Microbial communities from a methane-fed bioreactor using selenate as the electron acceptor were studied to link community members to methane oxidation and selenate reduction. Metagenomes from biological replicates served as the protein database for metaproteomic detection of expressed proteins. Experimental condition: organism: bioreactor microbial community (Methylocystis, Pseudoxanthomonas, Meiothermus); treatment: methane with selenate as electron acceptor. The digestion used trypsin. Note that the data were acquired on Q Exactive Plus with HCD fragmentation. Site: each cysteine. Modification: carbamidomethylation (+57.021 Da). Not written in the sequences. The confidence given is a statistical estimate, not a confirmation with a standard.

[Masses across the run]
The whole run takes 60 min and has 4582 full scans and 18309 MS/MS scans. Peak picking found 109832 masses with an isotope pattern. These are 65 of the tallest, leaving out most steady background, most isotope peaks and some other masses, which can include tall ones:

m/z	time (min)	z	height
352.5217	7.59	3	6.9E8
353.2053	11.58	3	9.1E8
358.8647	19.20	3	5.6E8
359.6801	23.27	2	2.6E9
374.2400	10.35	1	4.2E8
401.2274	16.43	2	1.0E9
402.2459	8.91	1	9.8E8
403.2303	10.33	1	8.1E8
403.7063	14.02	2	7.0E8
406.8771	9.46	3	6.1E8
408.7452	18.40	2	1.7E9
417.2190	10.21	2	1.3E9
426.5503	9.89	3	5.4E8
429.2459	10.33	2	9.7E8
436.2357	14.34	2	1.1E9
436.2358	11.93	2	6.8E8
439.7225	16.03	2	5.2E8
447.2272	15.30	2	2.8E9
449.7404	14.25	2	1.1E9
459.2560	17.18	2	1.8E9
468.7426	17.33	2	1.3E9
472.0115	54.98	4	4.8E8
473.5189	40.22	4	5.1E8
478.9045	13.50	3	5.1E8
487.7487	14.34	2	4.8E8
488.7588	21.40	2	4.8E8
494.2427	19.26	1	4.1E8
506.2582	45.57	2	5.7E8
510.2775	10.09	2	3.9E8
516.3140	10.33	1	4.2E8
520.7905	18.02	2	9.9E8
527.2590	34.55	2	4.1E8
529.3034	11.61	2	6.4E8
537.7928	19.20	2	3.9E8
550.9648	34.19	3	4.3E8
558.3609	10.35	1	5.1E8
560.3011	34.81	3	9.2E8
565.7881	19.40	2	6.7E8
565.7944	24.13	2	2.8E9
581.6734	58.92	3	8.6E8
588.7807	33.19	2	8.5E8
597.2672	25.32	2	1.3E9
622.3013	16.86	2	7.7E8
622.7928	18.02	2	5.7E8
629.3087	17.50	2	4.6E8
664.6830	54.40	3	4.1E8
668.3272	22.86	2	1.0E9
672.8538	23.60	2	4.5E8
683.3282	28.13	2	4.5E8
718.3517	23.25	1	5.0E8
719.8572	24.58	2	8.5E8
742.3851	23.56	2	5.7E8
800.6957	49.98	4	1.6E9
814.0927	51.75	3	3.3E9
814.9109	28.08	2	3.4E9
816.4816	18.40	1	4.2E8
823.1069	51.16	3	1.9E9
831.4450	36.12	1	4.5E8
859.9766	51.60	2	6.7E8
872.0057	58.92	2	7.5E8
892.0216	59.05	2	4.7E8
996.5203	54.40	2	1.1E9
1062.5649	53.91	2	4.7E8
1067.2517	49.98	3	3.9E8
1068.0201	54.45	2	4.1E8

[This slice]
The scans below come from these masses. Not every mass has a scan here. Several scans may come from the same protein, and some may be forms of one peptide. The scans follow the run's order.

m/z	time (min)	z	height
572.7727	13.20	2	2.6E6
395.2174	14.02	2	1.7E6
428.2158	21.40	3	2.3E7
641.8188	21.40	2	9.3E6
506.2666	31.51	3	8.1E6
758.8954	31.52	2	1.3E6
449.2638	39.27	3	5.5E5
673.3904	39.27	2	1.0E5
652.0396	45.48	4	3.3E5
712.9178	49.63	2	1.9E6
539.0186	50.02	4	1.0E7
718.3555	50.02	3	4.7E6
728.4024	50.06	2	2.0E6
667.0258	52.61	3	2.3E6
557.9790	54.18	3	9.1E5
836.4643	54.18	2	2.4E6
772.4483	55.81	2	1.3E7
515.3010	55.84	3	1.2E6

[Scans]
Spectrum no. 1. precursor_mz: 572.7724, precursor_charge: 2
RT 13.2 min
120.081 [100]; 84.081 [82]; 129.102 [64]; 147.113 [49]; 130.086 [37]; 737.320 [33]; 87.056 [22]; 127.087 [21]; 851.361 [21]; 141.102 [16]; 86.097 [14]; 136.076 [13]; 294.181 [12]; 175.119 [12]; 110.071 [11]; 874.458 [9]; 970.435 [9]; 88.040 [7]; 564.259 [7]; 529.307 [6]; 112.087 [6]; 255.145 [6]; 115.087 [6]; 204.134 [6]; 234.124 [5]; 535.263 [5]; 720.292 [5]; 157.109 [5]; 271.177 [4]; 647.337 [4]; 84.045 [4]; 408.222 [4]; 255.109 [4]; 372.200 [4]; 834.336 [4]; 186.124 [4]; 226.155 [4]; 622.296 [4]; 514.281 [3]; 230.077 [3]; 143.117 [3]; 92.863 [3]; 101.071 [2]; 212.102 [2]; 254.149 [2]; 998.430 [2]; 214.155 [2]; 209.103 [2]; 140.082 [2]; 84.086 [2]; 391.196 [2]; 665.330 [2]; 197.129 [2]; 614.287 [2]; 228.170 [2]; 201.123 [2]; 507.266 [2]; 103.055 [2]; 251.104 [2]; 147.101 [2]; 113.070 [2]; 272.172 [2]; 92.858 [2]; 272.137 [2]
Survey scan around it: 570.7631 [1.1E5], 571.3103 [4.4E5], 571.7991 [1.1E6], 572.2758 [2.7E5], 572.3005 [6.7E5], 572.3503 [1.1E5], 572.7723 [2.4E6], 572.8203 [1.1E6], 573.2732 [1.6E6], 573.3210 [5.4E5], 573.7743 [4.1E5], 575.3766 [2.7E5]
Rank 1: RGASYSDNFK [confident]
From: ETC complex I subunit (EHO51_07040, A0A3G8M3J5, Methylocystis rosea)
Annotated peaks:
* 84.08 = Imm-K-17
* 87.06 = Imm-N
* 88.04 = Imm-D
* 112.09 = Imm-R-17
* 120.08 = Imm-F
* 129.10 = y1-18
* 130.09 = y1-17
* 136.08 = Imm-Y
* 147.11 = y1
* 230.08 = int DN
* 251.10 = int SY
* 294.18 = y2
* 372.20 = b4
* 391.20 = y3-17
* 408.22 = y3
* 507.27 = a5
* 535.26 = b5
* 564.26 = parent-17^2+
* 622.30 = b6
* 720.29 = b7-17
* 737.32 = b7
* 834.34 = b8-17
* 851.36 = b8
* 970.44 = y9-18
* 998.43 = b9

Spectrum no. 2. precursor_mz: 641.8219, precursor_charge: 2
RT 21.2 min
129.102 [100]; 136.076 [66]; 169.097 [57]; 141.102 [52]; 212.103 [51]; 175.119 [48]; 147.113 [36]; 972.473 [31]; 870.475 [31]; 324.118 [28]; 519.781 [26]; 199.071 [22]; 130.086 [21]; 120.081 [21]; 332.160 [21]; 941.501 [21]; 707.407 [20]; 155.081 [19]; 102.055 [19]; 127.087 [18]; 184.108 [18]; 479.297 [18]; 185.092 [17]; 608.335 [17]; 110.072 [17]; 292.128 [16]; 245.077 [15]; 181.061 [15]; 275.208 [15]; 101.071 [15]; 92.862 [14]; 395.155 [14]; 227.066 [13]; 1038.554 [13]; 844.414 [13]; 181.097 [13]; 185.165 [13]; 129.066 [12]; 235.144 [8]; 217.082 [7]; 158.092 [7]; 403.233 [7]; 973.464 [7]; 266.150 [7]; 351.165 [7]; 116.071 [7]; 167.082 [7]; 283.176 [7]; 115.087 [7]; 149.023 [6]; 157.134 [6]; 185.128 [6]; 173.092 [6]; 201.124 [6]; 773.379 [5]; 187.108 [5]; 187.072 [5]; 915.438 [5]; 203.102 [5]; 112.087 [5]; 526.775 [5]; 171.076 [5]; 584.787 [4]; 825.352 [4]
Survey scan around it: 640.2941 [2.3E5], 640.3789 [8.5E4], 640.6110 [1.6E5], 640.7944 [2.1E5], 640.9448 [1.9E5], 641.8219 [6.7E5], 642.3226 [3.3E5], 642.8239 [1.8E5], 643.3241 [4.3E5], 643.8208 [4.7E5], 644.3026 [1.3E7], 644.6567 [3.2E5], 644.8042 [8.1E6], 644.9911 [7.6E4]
Rank 1: EDPAYVEGFKK [confident]
From: C-type cytochrome (F7D13_15310, A0ABX6EN27, Methylocystis rosea)
Annotated peaks:
* 102.06 = a1
* 120.08 = Imm-F
* 129.10 = y1-18
* 130.09 = y1-17
* 136.08 = Imm-Y
* 147.11 = y1
* 217.08 = a2
* 227.07 = b2-18
* 245.08 = b2
* 275.21 = y2
* 324.12 = b3-18
* 332.16 = int PAY
* 395.16 = b4-18
* 479.30 = y4
* 519.78 = y9^2+
* 608.34 = y5
* 707.41 = y6
* 870.48 = y7
* 941.50 = y8
* 1038.55 = y9

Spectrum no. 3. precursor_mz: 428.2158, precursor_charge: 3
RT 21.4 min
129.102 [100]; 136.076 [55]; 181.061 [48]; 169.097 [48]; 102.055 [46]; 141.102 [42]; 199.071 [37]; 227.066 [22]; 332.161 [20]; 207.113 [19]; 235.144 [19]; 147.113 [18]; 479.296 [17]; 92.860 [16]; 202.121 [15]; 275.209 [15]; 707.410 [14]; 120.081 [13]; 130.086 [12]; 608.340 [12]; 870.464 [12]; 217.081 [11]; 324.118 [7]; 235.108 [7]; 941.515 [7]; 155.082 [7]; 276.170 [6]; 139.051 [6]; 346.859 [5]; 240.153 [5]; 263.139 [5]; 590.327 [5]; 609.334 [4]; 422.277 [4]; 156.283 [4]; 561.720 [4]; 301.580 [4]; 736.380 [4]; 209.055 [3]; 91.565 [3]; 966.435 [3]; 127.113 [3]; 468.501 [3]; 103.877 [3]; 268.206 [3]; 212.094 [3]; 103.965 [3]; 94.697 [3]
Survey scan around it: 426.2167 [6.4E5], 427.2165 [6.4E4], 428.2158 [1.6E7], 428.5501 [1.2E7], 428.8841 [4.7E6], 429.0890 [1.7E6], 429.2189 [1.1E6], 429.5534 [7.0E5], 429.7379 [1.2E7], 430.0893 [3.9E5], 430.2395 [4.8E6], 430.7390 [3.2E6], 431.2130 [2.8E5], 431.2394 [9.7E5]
Same neutral mass as scan 2, at another charge and at about the same time. Recurring here: that scan's y1, y2, y4, y5, y6, y7 and y8.
Rank 1: EDPAYVEGFKK [confident]
From: C-type cytochrome (F7D13_15310, A0ABX6EN27, Methylocystis rosea)
Annotated peaks:
* 102.06 = a1
* 120.08 = Imm-F
* 129.10 = y1-18
* 130.09 = y1-17
* 136.08 = Imm-Y
* 147.11 = y1
* 217.08 = a2
* 227.07 = b2-18
* 240.15 = y4^2+
* 275.21 = y2
* 324.12 = b3-18
* 332.16 = int PAY
* 346.86 = y9^3+
* 422.28 = y3
* 479.30 = y4
* 590.33 = y5-18
* 608.34 = y5
* 707.41 = y6
* 870.46 = y7
* 941.52 = y8

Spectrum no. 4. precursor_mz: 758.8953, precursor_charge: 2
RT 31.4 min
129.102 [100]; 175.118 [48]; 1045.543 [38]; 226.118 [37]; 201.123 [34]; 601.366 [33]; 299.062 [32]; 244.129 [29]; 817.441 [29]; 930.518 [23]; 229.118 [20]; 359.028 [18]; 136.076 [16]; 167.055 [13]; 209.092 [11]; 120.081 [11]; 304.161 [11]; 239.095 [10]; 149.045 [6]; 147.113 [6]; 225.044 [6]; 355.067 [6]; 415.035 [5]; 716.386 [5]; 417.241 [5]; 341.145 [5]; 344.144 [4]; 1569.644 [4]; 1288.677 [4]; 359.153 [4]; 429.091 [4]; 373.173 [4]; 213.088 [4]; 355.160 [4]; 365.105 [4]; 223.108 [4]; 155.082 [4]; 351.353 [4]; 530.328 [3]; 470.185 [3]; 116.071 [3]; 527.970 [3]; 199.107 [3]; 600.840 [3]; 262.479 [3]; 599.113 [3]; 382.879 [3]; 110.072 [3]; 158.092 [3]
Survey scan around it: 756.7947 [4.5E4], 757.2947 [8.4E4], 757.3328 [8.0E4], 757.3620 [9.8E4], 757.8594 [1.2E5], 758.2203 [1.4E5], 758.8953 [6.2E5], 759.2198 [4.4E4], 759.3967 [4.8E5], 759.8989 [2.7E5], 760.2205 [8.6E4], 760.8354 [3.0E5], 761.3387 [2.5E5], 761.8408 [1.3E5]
Rank 1: VEDKDLTEALVER [confident]
From: Trigger factor (tig, A0A9W6GSF0, Methylocystis echinoides)
Annotated peaks:
* 158.09 = y1-17
* 175.12 = y1
* 201.12 = a2
* 229.12 = b2
* 304.16 = y2
* 344.14 = b3
* 355.16 = int EDK-18
* 359.15 = int DKD
* 373.17 = int EDK
* 716.39 = y6
* 817.44 = y7
* 930.52 = y8
* 1045.54 = y9
* 1288.68 = y11

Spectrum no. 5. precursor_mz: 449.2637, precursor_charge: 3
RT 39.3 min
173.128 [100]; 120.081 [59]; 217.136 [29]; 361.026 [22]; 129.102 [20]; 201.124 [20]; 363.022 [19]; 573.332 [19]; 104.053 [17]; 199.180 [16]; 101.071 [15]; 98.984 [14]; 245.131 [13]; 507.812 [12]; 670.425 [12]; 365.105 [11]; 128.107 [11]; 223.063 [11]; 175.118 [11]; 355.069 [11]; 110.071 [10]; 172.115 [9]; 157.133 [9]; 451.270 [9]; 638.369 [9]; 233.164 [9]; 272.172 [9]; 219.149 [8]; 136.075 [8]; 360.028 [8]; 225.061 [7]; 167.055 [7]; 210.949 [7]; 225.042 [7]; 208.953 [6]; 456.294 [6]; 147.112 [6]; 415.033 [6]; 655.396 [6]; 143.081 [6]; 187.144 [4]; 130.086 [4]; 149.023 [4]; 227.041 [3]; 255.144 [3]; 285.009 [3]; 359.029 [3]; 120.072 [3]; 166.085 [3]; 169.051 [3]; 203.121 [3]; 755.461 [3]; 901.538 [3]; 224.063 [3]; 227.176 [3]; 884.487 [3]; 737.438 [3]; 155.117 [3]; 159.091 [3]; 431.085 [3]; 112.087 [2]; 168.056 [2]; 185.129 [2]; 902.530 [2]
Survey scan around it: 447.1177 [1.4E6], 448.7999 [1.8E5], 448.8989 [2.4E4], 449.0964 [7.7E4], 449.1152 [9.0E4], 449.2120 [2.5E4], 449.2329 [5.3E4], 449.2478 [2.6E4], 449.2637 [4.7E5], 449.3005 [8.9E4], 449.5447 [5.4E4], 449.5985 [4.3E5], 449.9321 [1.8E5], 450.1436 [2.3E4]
Rank 1: TVMLFVGGLRPR [confident]
From: a variant or close relative of Nitrogenase protein alpha chain (nifD, A0A9W6GVZ6, Methylocystis echinoides)
Annotated peaks:
* 104.05 = Imm-M
* 112.09 = Imm-R-17
* 120.08 = Imm-F
* 173.13 = a2
* 175.12 = y1
* 201.12 = b2
* 217.14 = int ML-28
* 245.13 = int ML
* 255.14 = y2-17
* 272.17 = y2
* 451.27 = y8^2+
* 507.81 = y9^2+
* 573.33 = y10^2+
* 638.37 = y6-17
* 655.40 = y6
* 737.44 = y7-17
* 901.54 = y8

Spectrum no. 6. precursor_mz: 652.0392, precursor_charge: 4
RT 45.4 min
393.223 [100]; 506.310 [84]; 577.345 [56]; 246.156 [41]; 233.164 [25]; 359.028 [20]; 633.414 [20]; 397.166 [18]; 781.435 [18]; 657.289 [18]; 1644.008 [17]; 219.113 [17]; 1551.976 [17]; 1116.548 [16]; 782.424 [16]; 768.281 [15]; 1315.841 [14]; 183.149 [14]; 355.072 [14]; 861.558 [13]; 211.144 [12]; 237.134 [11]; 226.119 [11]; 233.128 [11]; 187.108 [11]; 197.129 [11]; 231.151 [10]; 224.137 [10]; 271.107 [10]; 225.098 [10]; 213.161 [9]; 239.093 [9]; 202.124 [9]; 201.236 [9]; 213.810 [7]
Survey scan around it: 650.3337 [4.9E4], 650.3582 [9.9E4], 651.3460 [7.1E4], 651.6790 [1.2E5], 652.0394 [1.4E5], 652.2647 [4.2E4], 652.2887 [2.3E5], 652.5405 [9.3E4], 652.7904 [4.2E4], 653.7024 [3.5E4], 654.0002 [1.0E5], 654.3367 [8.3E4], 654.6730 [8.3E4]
Rank 1: QMHSWDYSGPYHGYDGFAIFAR [probable]
From: Nitrogenase protein alpha chain (nifD, A0A9W6GVZ6, Methylocystis echinoides)
Annotated peaks:
* 219.11 = int FA
* 225.10 = int HS
* 246.16 = y2
* 393.22 = y3
* 397.17 = b3
* 506.31 = y4
* 577.35 = y5
* 768.28 = b6-17
* 781.44 = y7
* 1116.55 = y10

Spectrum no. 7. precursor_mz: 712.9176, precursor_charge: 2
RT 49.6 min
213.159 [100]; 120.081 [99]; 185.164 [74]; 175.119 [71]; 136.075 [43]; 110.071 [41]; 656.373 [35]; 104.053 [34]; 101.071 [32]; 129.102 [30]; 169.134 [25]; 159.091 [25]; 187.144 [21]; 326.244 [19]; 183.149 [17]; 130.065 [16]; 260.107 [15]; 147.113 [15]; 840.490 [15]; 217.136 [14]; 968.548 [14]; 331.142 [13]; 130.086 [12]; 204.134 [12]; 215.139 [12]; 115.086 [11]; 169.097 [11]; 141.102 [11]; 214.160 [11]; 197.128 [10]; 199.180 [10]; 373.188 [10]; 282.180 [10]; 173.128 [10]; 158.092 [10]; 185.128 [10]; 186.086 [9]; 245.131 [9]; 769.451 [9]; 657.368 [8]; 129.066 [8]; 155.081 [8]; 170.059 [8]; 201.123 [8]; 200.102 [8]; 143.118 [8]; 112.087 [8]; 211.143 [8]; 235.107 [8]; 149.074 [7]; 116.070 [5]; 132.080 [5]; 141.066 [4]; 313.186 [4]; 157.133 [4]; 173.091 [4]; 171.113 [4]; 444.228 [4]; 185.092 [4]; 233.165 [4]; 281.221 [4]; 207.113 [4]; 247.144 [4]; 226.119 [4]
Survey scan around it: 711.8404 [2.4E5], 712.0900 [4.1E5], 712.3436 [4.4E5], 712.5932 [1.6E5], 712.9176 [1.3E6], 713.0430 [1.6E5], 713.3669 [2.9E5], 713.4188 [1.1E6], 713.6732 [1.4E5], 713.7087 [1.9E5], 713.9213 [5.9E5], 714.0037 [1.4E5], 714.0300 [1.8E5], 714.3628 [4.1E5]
Rank 1: LVLMQALPALAER [confident]
From: Beta-ribofuranosylaminobenzene 5'-phosphate synthase (LMG27198_06120, A0A9W6GRP6, Methylocystis echinoides)
Annotated peaks:
* 101.07 = Imm-Q
* 104.05 = Imm-M
* 112.09 = Imm-R-17
* 158.09 = y1-17
* 175.12 = y1
* 185.16 = a2
* 213.16 = b2
* 282.18 = int ALP
* 313.19 = int QAL
* 326.24 = b3
* 331.14 = int MQA
* 373.19 = int LMQ
* 444.23 = int LMQA
* 656.37 = b6
* 769.45 = b7
* 840.49 = y8
* 968.55 = y9

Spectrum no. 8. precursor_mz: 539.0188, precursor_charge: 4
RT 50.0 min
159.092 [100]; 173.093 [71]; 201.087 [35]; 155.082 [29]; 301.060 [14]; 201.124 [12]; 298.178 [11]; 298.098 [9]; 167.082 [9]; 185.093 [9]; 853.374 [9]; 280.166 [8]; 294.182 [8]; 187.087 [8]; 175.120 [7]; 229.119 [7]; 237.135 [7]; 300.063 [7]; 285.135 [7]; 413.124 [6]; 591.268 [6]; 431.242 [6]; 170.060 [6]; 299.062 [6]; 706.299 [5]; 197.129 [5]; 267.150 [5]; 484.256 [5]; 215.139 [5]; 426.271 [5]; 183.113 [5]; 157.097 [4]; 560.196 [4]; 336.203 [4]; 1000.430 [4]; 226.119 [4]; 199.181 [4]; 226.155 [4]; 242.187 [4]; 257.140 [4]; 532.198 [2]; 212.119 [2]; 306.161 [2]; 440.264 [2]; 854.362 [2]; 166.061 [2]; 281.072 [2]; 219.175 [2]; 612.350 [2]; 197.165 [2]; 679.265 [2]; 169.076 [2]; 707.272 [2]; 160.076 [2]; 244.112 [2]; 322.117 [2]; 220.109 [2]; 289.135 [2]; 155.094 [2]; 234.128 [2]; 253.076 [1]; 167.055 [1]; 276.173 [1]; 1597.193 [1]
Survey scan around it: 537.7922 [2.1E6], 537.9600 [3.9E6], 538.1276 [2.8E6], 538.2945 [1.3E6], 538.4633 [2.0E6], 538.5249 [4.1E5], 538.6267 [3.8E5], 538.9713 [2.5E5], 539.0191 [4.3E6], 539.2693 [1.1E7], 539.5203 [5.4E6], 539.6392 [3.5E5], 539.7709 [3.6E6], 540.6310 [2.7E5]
Rank 1: AELDIKPSLWFFDCHFK [probable]
From: 3-hydroxydecanoyl-[acyl-carrier-protein] dehydratase (fabA, A0A9W6LQF4, Methylocystis echinoides)
Annotated peaks:
* 157.10 = int PS-28
* 159.09 = Imm-W
* 167.08 = int PS-18
* 173.09 = a2
* 183.11 = int SL-18
* 185.09 = int PS
* 201.09 = b2
* 201.12 = int SL
* 226.16 = int KP
* 229.12 = int LD
* 242.19 = int IK
* 257.14 = int HF-28
* 276.17 = y2-18
* 280.17 = int PSL-18
* 285.14 = int HF
* 294.18 = y2
* 298.10 = int CH
* 298.18 = int PSL
* 413.12 = int DCH
* 426.27 = int IKPS
* 431.24 = y3
* 484.26 = int PSLW
* 560.20 = int FDCH
* 591.27 = y4
* 706.30 = y5
* 853.37 = y6
* 1000.43 = y7

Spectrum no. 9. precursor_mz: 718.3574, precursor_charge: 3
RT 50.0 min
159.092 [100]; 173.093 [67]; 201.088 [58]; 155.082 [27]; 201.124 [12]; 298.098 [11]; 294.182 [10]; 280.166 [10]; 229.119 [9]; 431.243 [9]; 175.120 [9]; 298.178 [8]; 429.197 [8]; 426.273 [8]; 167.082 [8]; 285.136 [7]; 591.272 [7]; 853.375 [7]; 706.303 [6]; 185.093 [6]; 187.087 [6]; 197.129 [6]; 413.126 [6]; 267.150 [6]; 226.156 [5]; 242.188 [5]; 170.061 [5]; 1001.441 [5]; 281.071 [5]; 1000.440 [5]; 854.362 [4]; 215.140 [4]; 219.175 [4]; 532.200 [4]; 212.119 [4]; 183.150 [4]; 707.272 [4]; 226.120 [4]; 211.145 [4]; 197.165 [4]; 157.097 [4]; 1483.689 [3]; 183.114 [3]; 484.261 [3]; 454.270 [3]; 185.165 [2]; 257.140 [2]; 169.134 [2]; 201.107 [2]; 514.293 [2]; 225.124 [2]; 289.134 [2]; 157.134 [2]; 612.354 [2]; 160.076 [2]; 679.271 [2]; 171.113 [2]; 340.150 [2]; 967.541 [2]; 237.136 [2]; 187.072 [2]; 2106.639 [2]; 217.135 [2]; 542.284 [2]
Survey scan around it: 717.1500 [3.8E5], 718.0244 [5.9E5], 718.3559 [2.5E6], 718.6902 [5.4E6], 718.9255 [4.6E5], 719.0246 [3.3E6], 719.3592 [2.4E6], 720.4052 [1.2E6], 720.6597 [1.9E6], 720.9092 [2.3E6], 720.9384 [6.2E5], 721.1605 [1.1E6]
Same neutral mass as scan 8, in a different charge state and at about the same time. Shared peaks include scan 8's b2, y2, y3, y4, y5, y6 and y7.
Rank 1: AELDIKPSLWFFDCHFK [confident]
From: 3-hydroxydecanoyl-[acyl-carrier-protein] dehydratase (fabA, A0A9W6LQF4, Methylocystis echinoides)
Annotated peaks:
* 157.10 = int PS-28
* 159.09 = Imm-W
* 167.08 = int PS-18
* 173.09 = a2
* 183.11 = int SL-18
* 185.09 = int PS
* 201.09 = b2
* 201.12 = int SL
* 226.16 = int KP
* 229.12 = int LD
* 242.19 = int IK
* 257.14 = int HF-28
* 280.17 = int PSL-18
* 285.14 = int HF
* 294.18 = y2
* 298.10 = int CH
* 298.18 = int PSL
* 413.13 = int DCH
* 426.27 = int IKPS
* 429.20 = b4
* 431.24 = y3
* 454.27 = int DIKP
* 484.26 = int PSLW
* 514.29 = a5
* 542.28 = b5
* 591.27 = y4
* 706.30 = y5
* 853.38 = y6
* 967.54 = b9
* 1000.44 = y7
* 1001.44 = y7 isotope
* 1483.69 = y11

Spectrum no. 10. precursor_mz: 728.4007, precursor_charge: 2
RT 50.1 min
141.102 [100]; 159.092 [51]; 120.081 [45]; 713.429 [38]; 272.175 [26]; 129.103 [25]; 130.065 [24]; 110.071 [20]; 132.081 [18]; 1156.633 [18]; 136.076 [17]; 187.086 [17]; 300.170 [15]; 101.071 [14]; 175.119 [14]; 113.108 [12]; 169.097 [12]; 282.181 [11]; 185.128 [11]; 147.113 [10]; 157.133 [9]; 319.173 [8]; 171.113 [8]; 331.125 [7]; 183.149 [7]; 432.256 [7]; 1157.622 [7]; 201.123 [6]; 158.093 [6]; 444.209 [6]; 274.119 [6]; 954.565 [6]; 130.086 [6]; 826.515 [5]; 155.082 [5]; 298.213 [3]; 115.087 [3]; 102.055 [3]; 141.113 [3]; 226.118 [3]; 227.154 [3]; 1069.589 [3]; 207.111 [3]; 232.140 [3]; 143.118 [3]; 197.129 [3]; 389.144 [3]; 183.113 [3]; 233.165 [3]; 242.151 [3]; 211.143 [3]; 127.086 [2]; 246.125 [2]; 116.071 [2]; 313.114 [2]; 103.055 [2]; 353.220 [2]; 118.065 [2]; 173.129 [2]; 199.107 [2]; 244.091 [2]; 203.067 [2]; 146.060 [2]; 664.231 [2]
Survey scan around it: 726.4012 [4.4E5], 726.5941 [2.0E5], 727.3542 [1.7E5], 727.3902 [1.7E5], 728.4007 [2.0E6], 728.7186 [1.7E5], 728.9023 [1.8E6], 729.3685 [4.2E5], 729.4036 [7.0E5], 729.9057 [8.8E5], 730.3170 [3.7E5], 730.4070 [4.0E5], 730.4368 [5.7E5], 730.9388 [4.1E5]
Rank 1: IWSDQLPALLSGR [confident]
From: Uncharacterized protein (EHO51_18110, A0A3G8MA61, Methylocystis rosea)
Annotated peaks:
* 101.07 = Imm-Q
* 158.09 = y1-17
* 159.09 = Imm-W
* 175.12 = y1
* 232.14 = y2
* 272.18 = a2
* 282.18 = int LPA
* 298.21 = int ALL
* 300.17 = b2
* 313.11 = int SDQ-18
* 319.17 = y3
* 331.13 = int SDQ
* 389.14 = int WSD
* 432.26 = y4
* 444.21 = int SDQL
* 713.43 = y7
* 826.52 = y8
* 954.57 = y9
* 1156.63 = y11

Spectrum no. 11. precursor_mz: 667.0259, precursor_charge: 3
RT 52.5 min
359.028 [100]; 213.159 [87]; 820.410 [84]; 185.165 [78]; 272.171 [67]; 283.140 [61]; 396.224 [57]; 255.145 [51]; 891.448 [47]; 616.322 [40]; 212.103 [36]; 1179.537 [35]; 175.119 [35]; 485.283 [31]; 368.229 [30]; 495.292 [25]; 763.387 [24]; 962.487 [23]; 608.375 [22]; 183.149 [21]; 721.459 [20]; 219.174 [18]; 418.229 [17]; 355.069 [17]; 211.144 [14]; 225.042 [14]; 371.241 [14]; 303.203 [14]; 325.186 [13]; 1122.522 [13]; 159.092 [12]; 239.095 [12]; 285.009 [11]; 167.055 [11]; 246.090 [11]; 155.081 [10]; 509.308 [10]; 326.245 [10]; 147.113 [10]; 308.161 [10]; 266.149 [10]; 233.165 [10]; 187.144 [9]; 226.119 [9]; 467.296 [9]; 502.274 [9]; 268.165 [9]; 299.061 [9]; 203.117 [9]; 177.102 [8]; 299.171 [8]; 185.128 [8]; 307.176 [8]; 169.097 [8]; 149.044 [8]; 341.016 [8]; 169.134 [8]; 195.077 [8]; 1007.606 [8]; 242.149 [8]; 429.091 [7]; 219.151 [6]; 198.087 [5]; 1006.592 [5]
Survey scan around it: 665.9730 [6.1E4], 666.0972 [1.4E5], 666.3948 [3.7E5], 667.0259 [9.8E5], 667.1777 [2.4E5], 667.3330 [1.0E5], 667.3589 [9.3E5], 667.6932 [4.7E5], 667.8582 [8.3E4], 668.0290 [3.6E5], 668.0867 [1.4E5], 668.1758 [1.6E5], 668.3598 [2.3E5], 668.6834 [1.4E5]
Rank 1: LVLPGGALLGCGAGFMNVPR [likely]
Annotated peaks:
* 155.08 = int PG
* 175.12 = y1
* 183.15 = int LP-28
* 185.13 = int AL
* 185.17 = a2
* 211.14 = int LP
* 212.10 = int PGG
* 213.16 = b2
* 242.15 = int GAL
* 246.09 = int MN
* 255.15 = y2-17
* 268.17 = int LPG
* 272.17 = y2
* 283.14 = int PGGA
* 299.17 = int GGAL
* 325.19 = int LPGG
* 326.25 = b3
* 371.24 = y3
* 396.22 = int PGGAL
* 485.28 = y4
* 509.31 = int PGGALL
* 608.38 = b7
* 616.32 = y5
* 721.46 = b8
* 763.39 = y6
* 820.41 = y7
* 891.45 = y8

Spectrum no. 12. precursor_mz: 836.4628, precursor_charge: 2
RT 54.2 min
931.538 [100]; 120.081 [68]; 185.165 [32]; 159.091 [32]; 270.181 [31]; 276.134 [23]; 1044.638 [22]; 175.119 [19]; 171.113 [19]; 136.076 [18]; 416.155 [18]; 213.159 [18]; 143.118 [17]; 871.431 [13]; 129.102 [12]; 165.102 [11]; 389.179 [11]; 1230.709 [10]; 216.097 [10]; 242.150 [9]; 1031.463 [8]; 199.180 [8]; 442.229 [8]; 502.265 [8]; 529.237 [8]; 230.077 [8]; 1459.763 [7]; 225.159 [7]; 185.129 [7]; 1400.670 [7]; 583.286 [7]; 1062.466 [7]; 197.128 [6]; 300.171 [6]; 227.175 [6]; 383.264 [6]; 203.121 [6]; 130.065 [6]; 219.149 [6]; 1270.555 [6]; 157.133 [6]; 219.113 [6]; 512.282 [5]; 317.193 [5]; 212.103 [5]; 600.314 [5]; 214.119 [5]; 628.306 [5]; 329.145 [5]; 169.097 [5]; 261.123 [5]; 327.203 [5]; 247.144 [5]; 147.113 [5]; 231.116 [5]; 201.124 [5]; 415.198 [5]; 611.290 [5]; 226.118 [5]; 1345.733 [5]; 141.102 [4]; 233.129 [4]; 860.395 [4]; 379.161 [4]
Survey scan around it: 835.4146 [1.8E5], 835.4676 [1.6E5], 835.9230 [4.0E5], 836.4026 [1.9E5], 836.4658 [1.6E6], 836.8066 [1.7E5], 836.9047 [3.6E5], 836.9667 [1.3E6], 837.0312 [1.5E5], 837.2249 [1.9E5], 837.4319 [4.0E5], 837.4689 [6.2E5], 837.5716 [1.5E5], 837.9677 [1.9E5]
Rank 1: LVNDWLPYQLLAAR [confident]
From: Glycosyl transferase family 36 (EHO51_07350, A0A3G8M6X2, Methylocystis rosea)
Annotated peaks:
* 136.08 = Imm-Y
* 159.09 = Imm-W
* 175.12 = y1
* 185.17 = a2
* 213.16 = b2
* 300.17 = y3-17
* 317.19 = y3
* 327.20 = b3
* 329.15 = int VND
* 389.18 = int PYQ
* 415.20 = int DWL
* 416.16 = int NDW
* 442.23 = b4
* 502.27 = int LPYQ
* 529.24 = int NDWL
* 600.31 = a5
* 611.29 = b5-17
* 628.31 = b5
* 931.54 = y8
* 1044.64 = y9
* 1230.71 = y10
* 1345.73 = y11
* 1459.76 = y12

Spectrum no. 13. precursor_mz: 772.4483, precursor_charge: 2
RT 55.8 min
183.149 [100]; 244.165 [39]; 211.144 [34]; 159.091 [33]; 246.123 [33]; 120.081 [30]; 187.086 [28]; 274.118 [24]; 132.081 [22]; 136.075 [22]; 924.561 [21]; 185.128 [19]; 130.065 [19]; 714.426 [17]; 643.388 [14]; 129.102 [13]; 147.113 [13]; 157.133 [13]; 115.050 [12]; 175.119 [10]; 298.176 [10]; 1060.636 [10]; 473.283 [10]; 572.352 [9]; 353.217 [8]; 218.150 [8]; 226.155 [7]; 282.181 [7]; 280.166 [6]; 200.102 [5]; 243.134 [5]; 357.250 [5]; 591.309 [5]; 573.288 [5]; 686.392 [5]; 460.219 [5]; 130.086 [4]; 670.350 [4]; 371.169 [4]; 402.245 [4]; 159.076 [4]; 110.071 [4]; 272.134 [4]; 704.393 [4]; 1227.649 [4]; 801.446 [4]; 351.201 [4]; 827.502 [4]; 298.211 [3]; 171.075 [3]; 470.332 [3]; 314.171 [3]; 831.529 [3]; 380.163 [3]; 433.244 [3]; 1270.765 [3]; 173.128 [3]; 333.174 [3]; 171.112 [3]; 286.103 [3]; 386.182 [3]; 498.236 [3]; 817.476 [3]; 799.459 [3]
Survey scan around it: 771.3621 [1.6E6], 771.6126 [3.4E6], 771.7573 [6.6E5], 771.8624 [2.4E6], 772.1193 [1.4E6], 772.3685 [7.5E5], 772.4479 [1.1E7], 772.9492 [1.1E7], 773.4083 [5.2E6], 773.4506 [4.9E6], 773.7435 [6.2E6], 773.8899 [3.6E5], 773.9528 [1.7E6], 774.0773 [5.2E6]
Rank 1: SWPISAATFILLPK [confident]
From: Phosphate-binding protein PstS (pstS_1, A0A9W6LQJ7, Methylocystis echinoides)
Annotated peaks:
* 120.08 = Imm-F
* 129.10 = y1-18
* 130.09 = y1-17
* 147.11 = y1
* 159.09 = Imm-W
* 226.16 = y2-18
* 244.17 = y2
* 246.12 = a2
* 274.12 = b2
* 280.17 = int PIS-18
* 298.18 = int PIS
* 357.25 = y3
* 371.17 = b3
* 433.24 = int ATFI
* 470.33 = y4
* 831.53 = y7
* 1060.64 = y10
* 1270.77 = y12

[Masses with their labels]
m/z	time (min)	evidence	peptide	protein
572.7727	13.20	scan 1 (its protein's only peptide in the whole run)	RGASYSDNFK	ETC complex I subunit (A0A3G8M3J5) (rests on one peptide)
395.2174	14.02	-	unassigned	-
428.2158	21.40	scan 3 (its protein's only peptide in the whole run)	EDPAYVEGFKK	C-type cytochrome (A0ABX6EN27) (rests on one peptide)
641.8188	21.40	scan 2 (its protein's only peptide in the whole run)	EDPAYVEGFKK	C-type cytochrome (A0ABX6EN27) (rests on one peptide)
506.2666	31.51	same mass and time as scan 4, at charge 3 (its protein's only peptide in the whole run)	VEDKDLTEALVER	tig (rests on one peptide)
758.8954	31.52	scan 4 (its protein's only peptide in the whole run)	VEDKDLTEALVER	tig (rests on one peptide)
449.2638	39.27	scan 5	TVMLFVGGLRPR	a variant or close relative of nifD
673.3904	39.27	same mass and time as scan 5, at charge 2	TVMLFVGGLRPR	a variant or close relative of nifD
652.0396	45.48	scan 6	QMHSWDYSGPYHGYDGFAIFAR	nifD
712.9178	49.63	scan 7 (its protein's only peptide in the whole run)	LVLMQALPALAER	Beta-ribofuranosylaminobenzene 5'-phosphate synthase (A0A9W6GRP6) (rests on one peptide)
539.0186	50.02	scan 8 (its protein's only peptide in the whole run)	AELDIKPSLWFFDCHFK	fabA (rests on one peptide)
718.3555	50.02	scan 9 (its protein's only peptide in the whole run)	AELDIKPSLWFFDCHFK	fabA (rests on one peptide)
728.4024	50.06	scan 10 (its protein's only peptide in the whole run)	IWSDQLPALLSGR	Uncharacterized protein (A0A3G8MA61) (rests on one peptide)
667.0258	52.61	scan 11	LVLPGGALLGCGAGFMNVPR (uncertain)	-
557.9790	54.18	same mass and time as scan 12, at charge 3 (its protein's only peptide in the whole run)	LVNDWLPYQLLAAR	Glycosyl transferase family 36 (A0A3G8M6X2) (rests on one peptide)
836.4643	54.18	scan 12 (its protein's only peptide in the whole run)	LVNDWLPYQLLAAR	Glycosyl transferase family 36 (A0A3G8M6X2) (rests on one peptide)
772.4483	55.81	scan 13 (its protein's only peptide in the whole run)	SWPISAATFILLPK	Phosphate-binding protein PstS (A0A9W6LQJ7) (rests on one peptide)
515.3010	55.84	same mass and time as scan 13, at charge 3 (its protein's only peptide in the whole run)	SWPISAATFILLPK	Phosphate-binding protein PstS (A0A9W6LQJ7) (rests on one peptide)

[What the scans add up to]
- Scans 5 and 6: 2 peptides of Nitrogenase protein alpha chain (nifD, A0A9W6GVZ6, Methylocystis echinoides) or of its close relatives.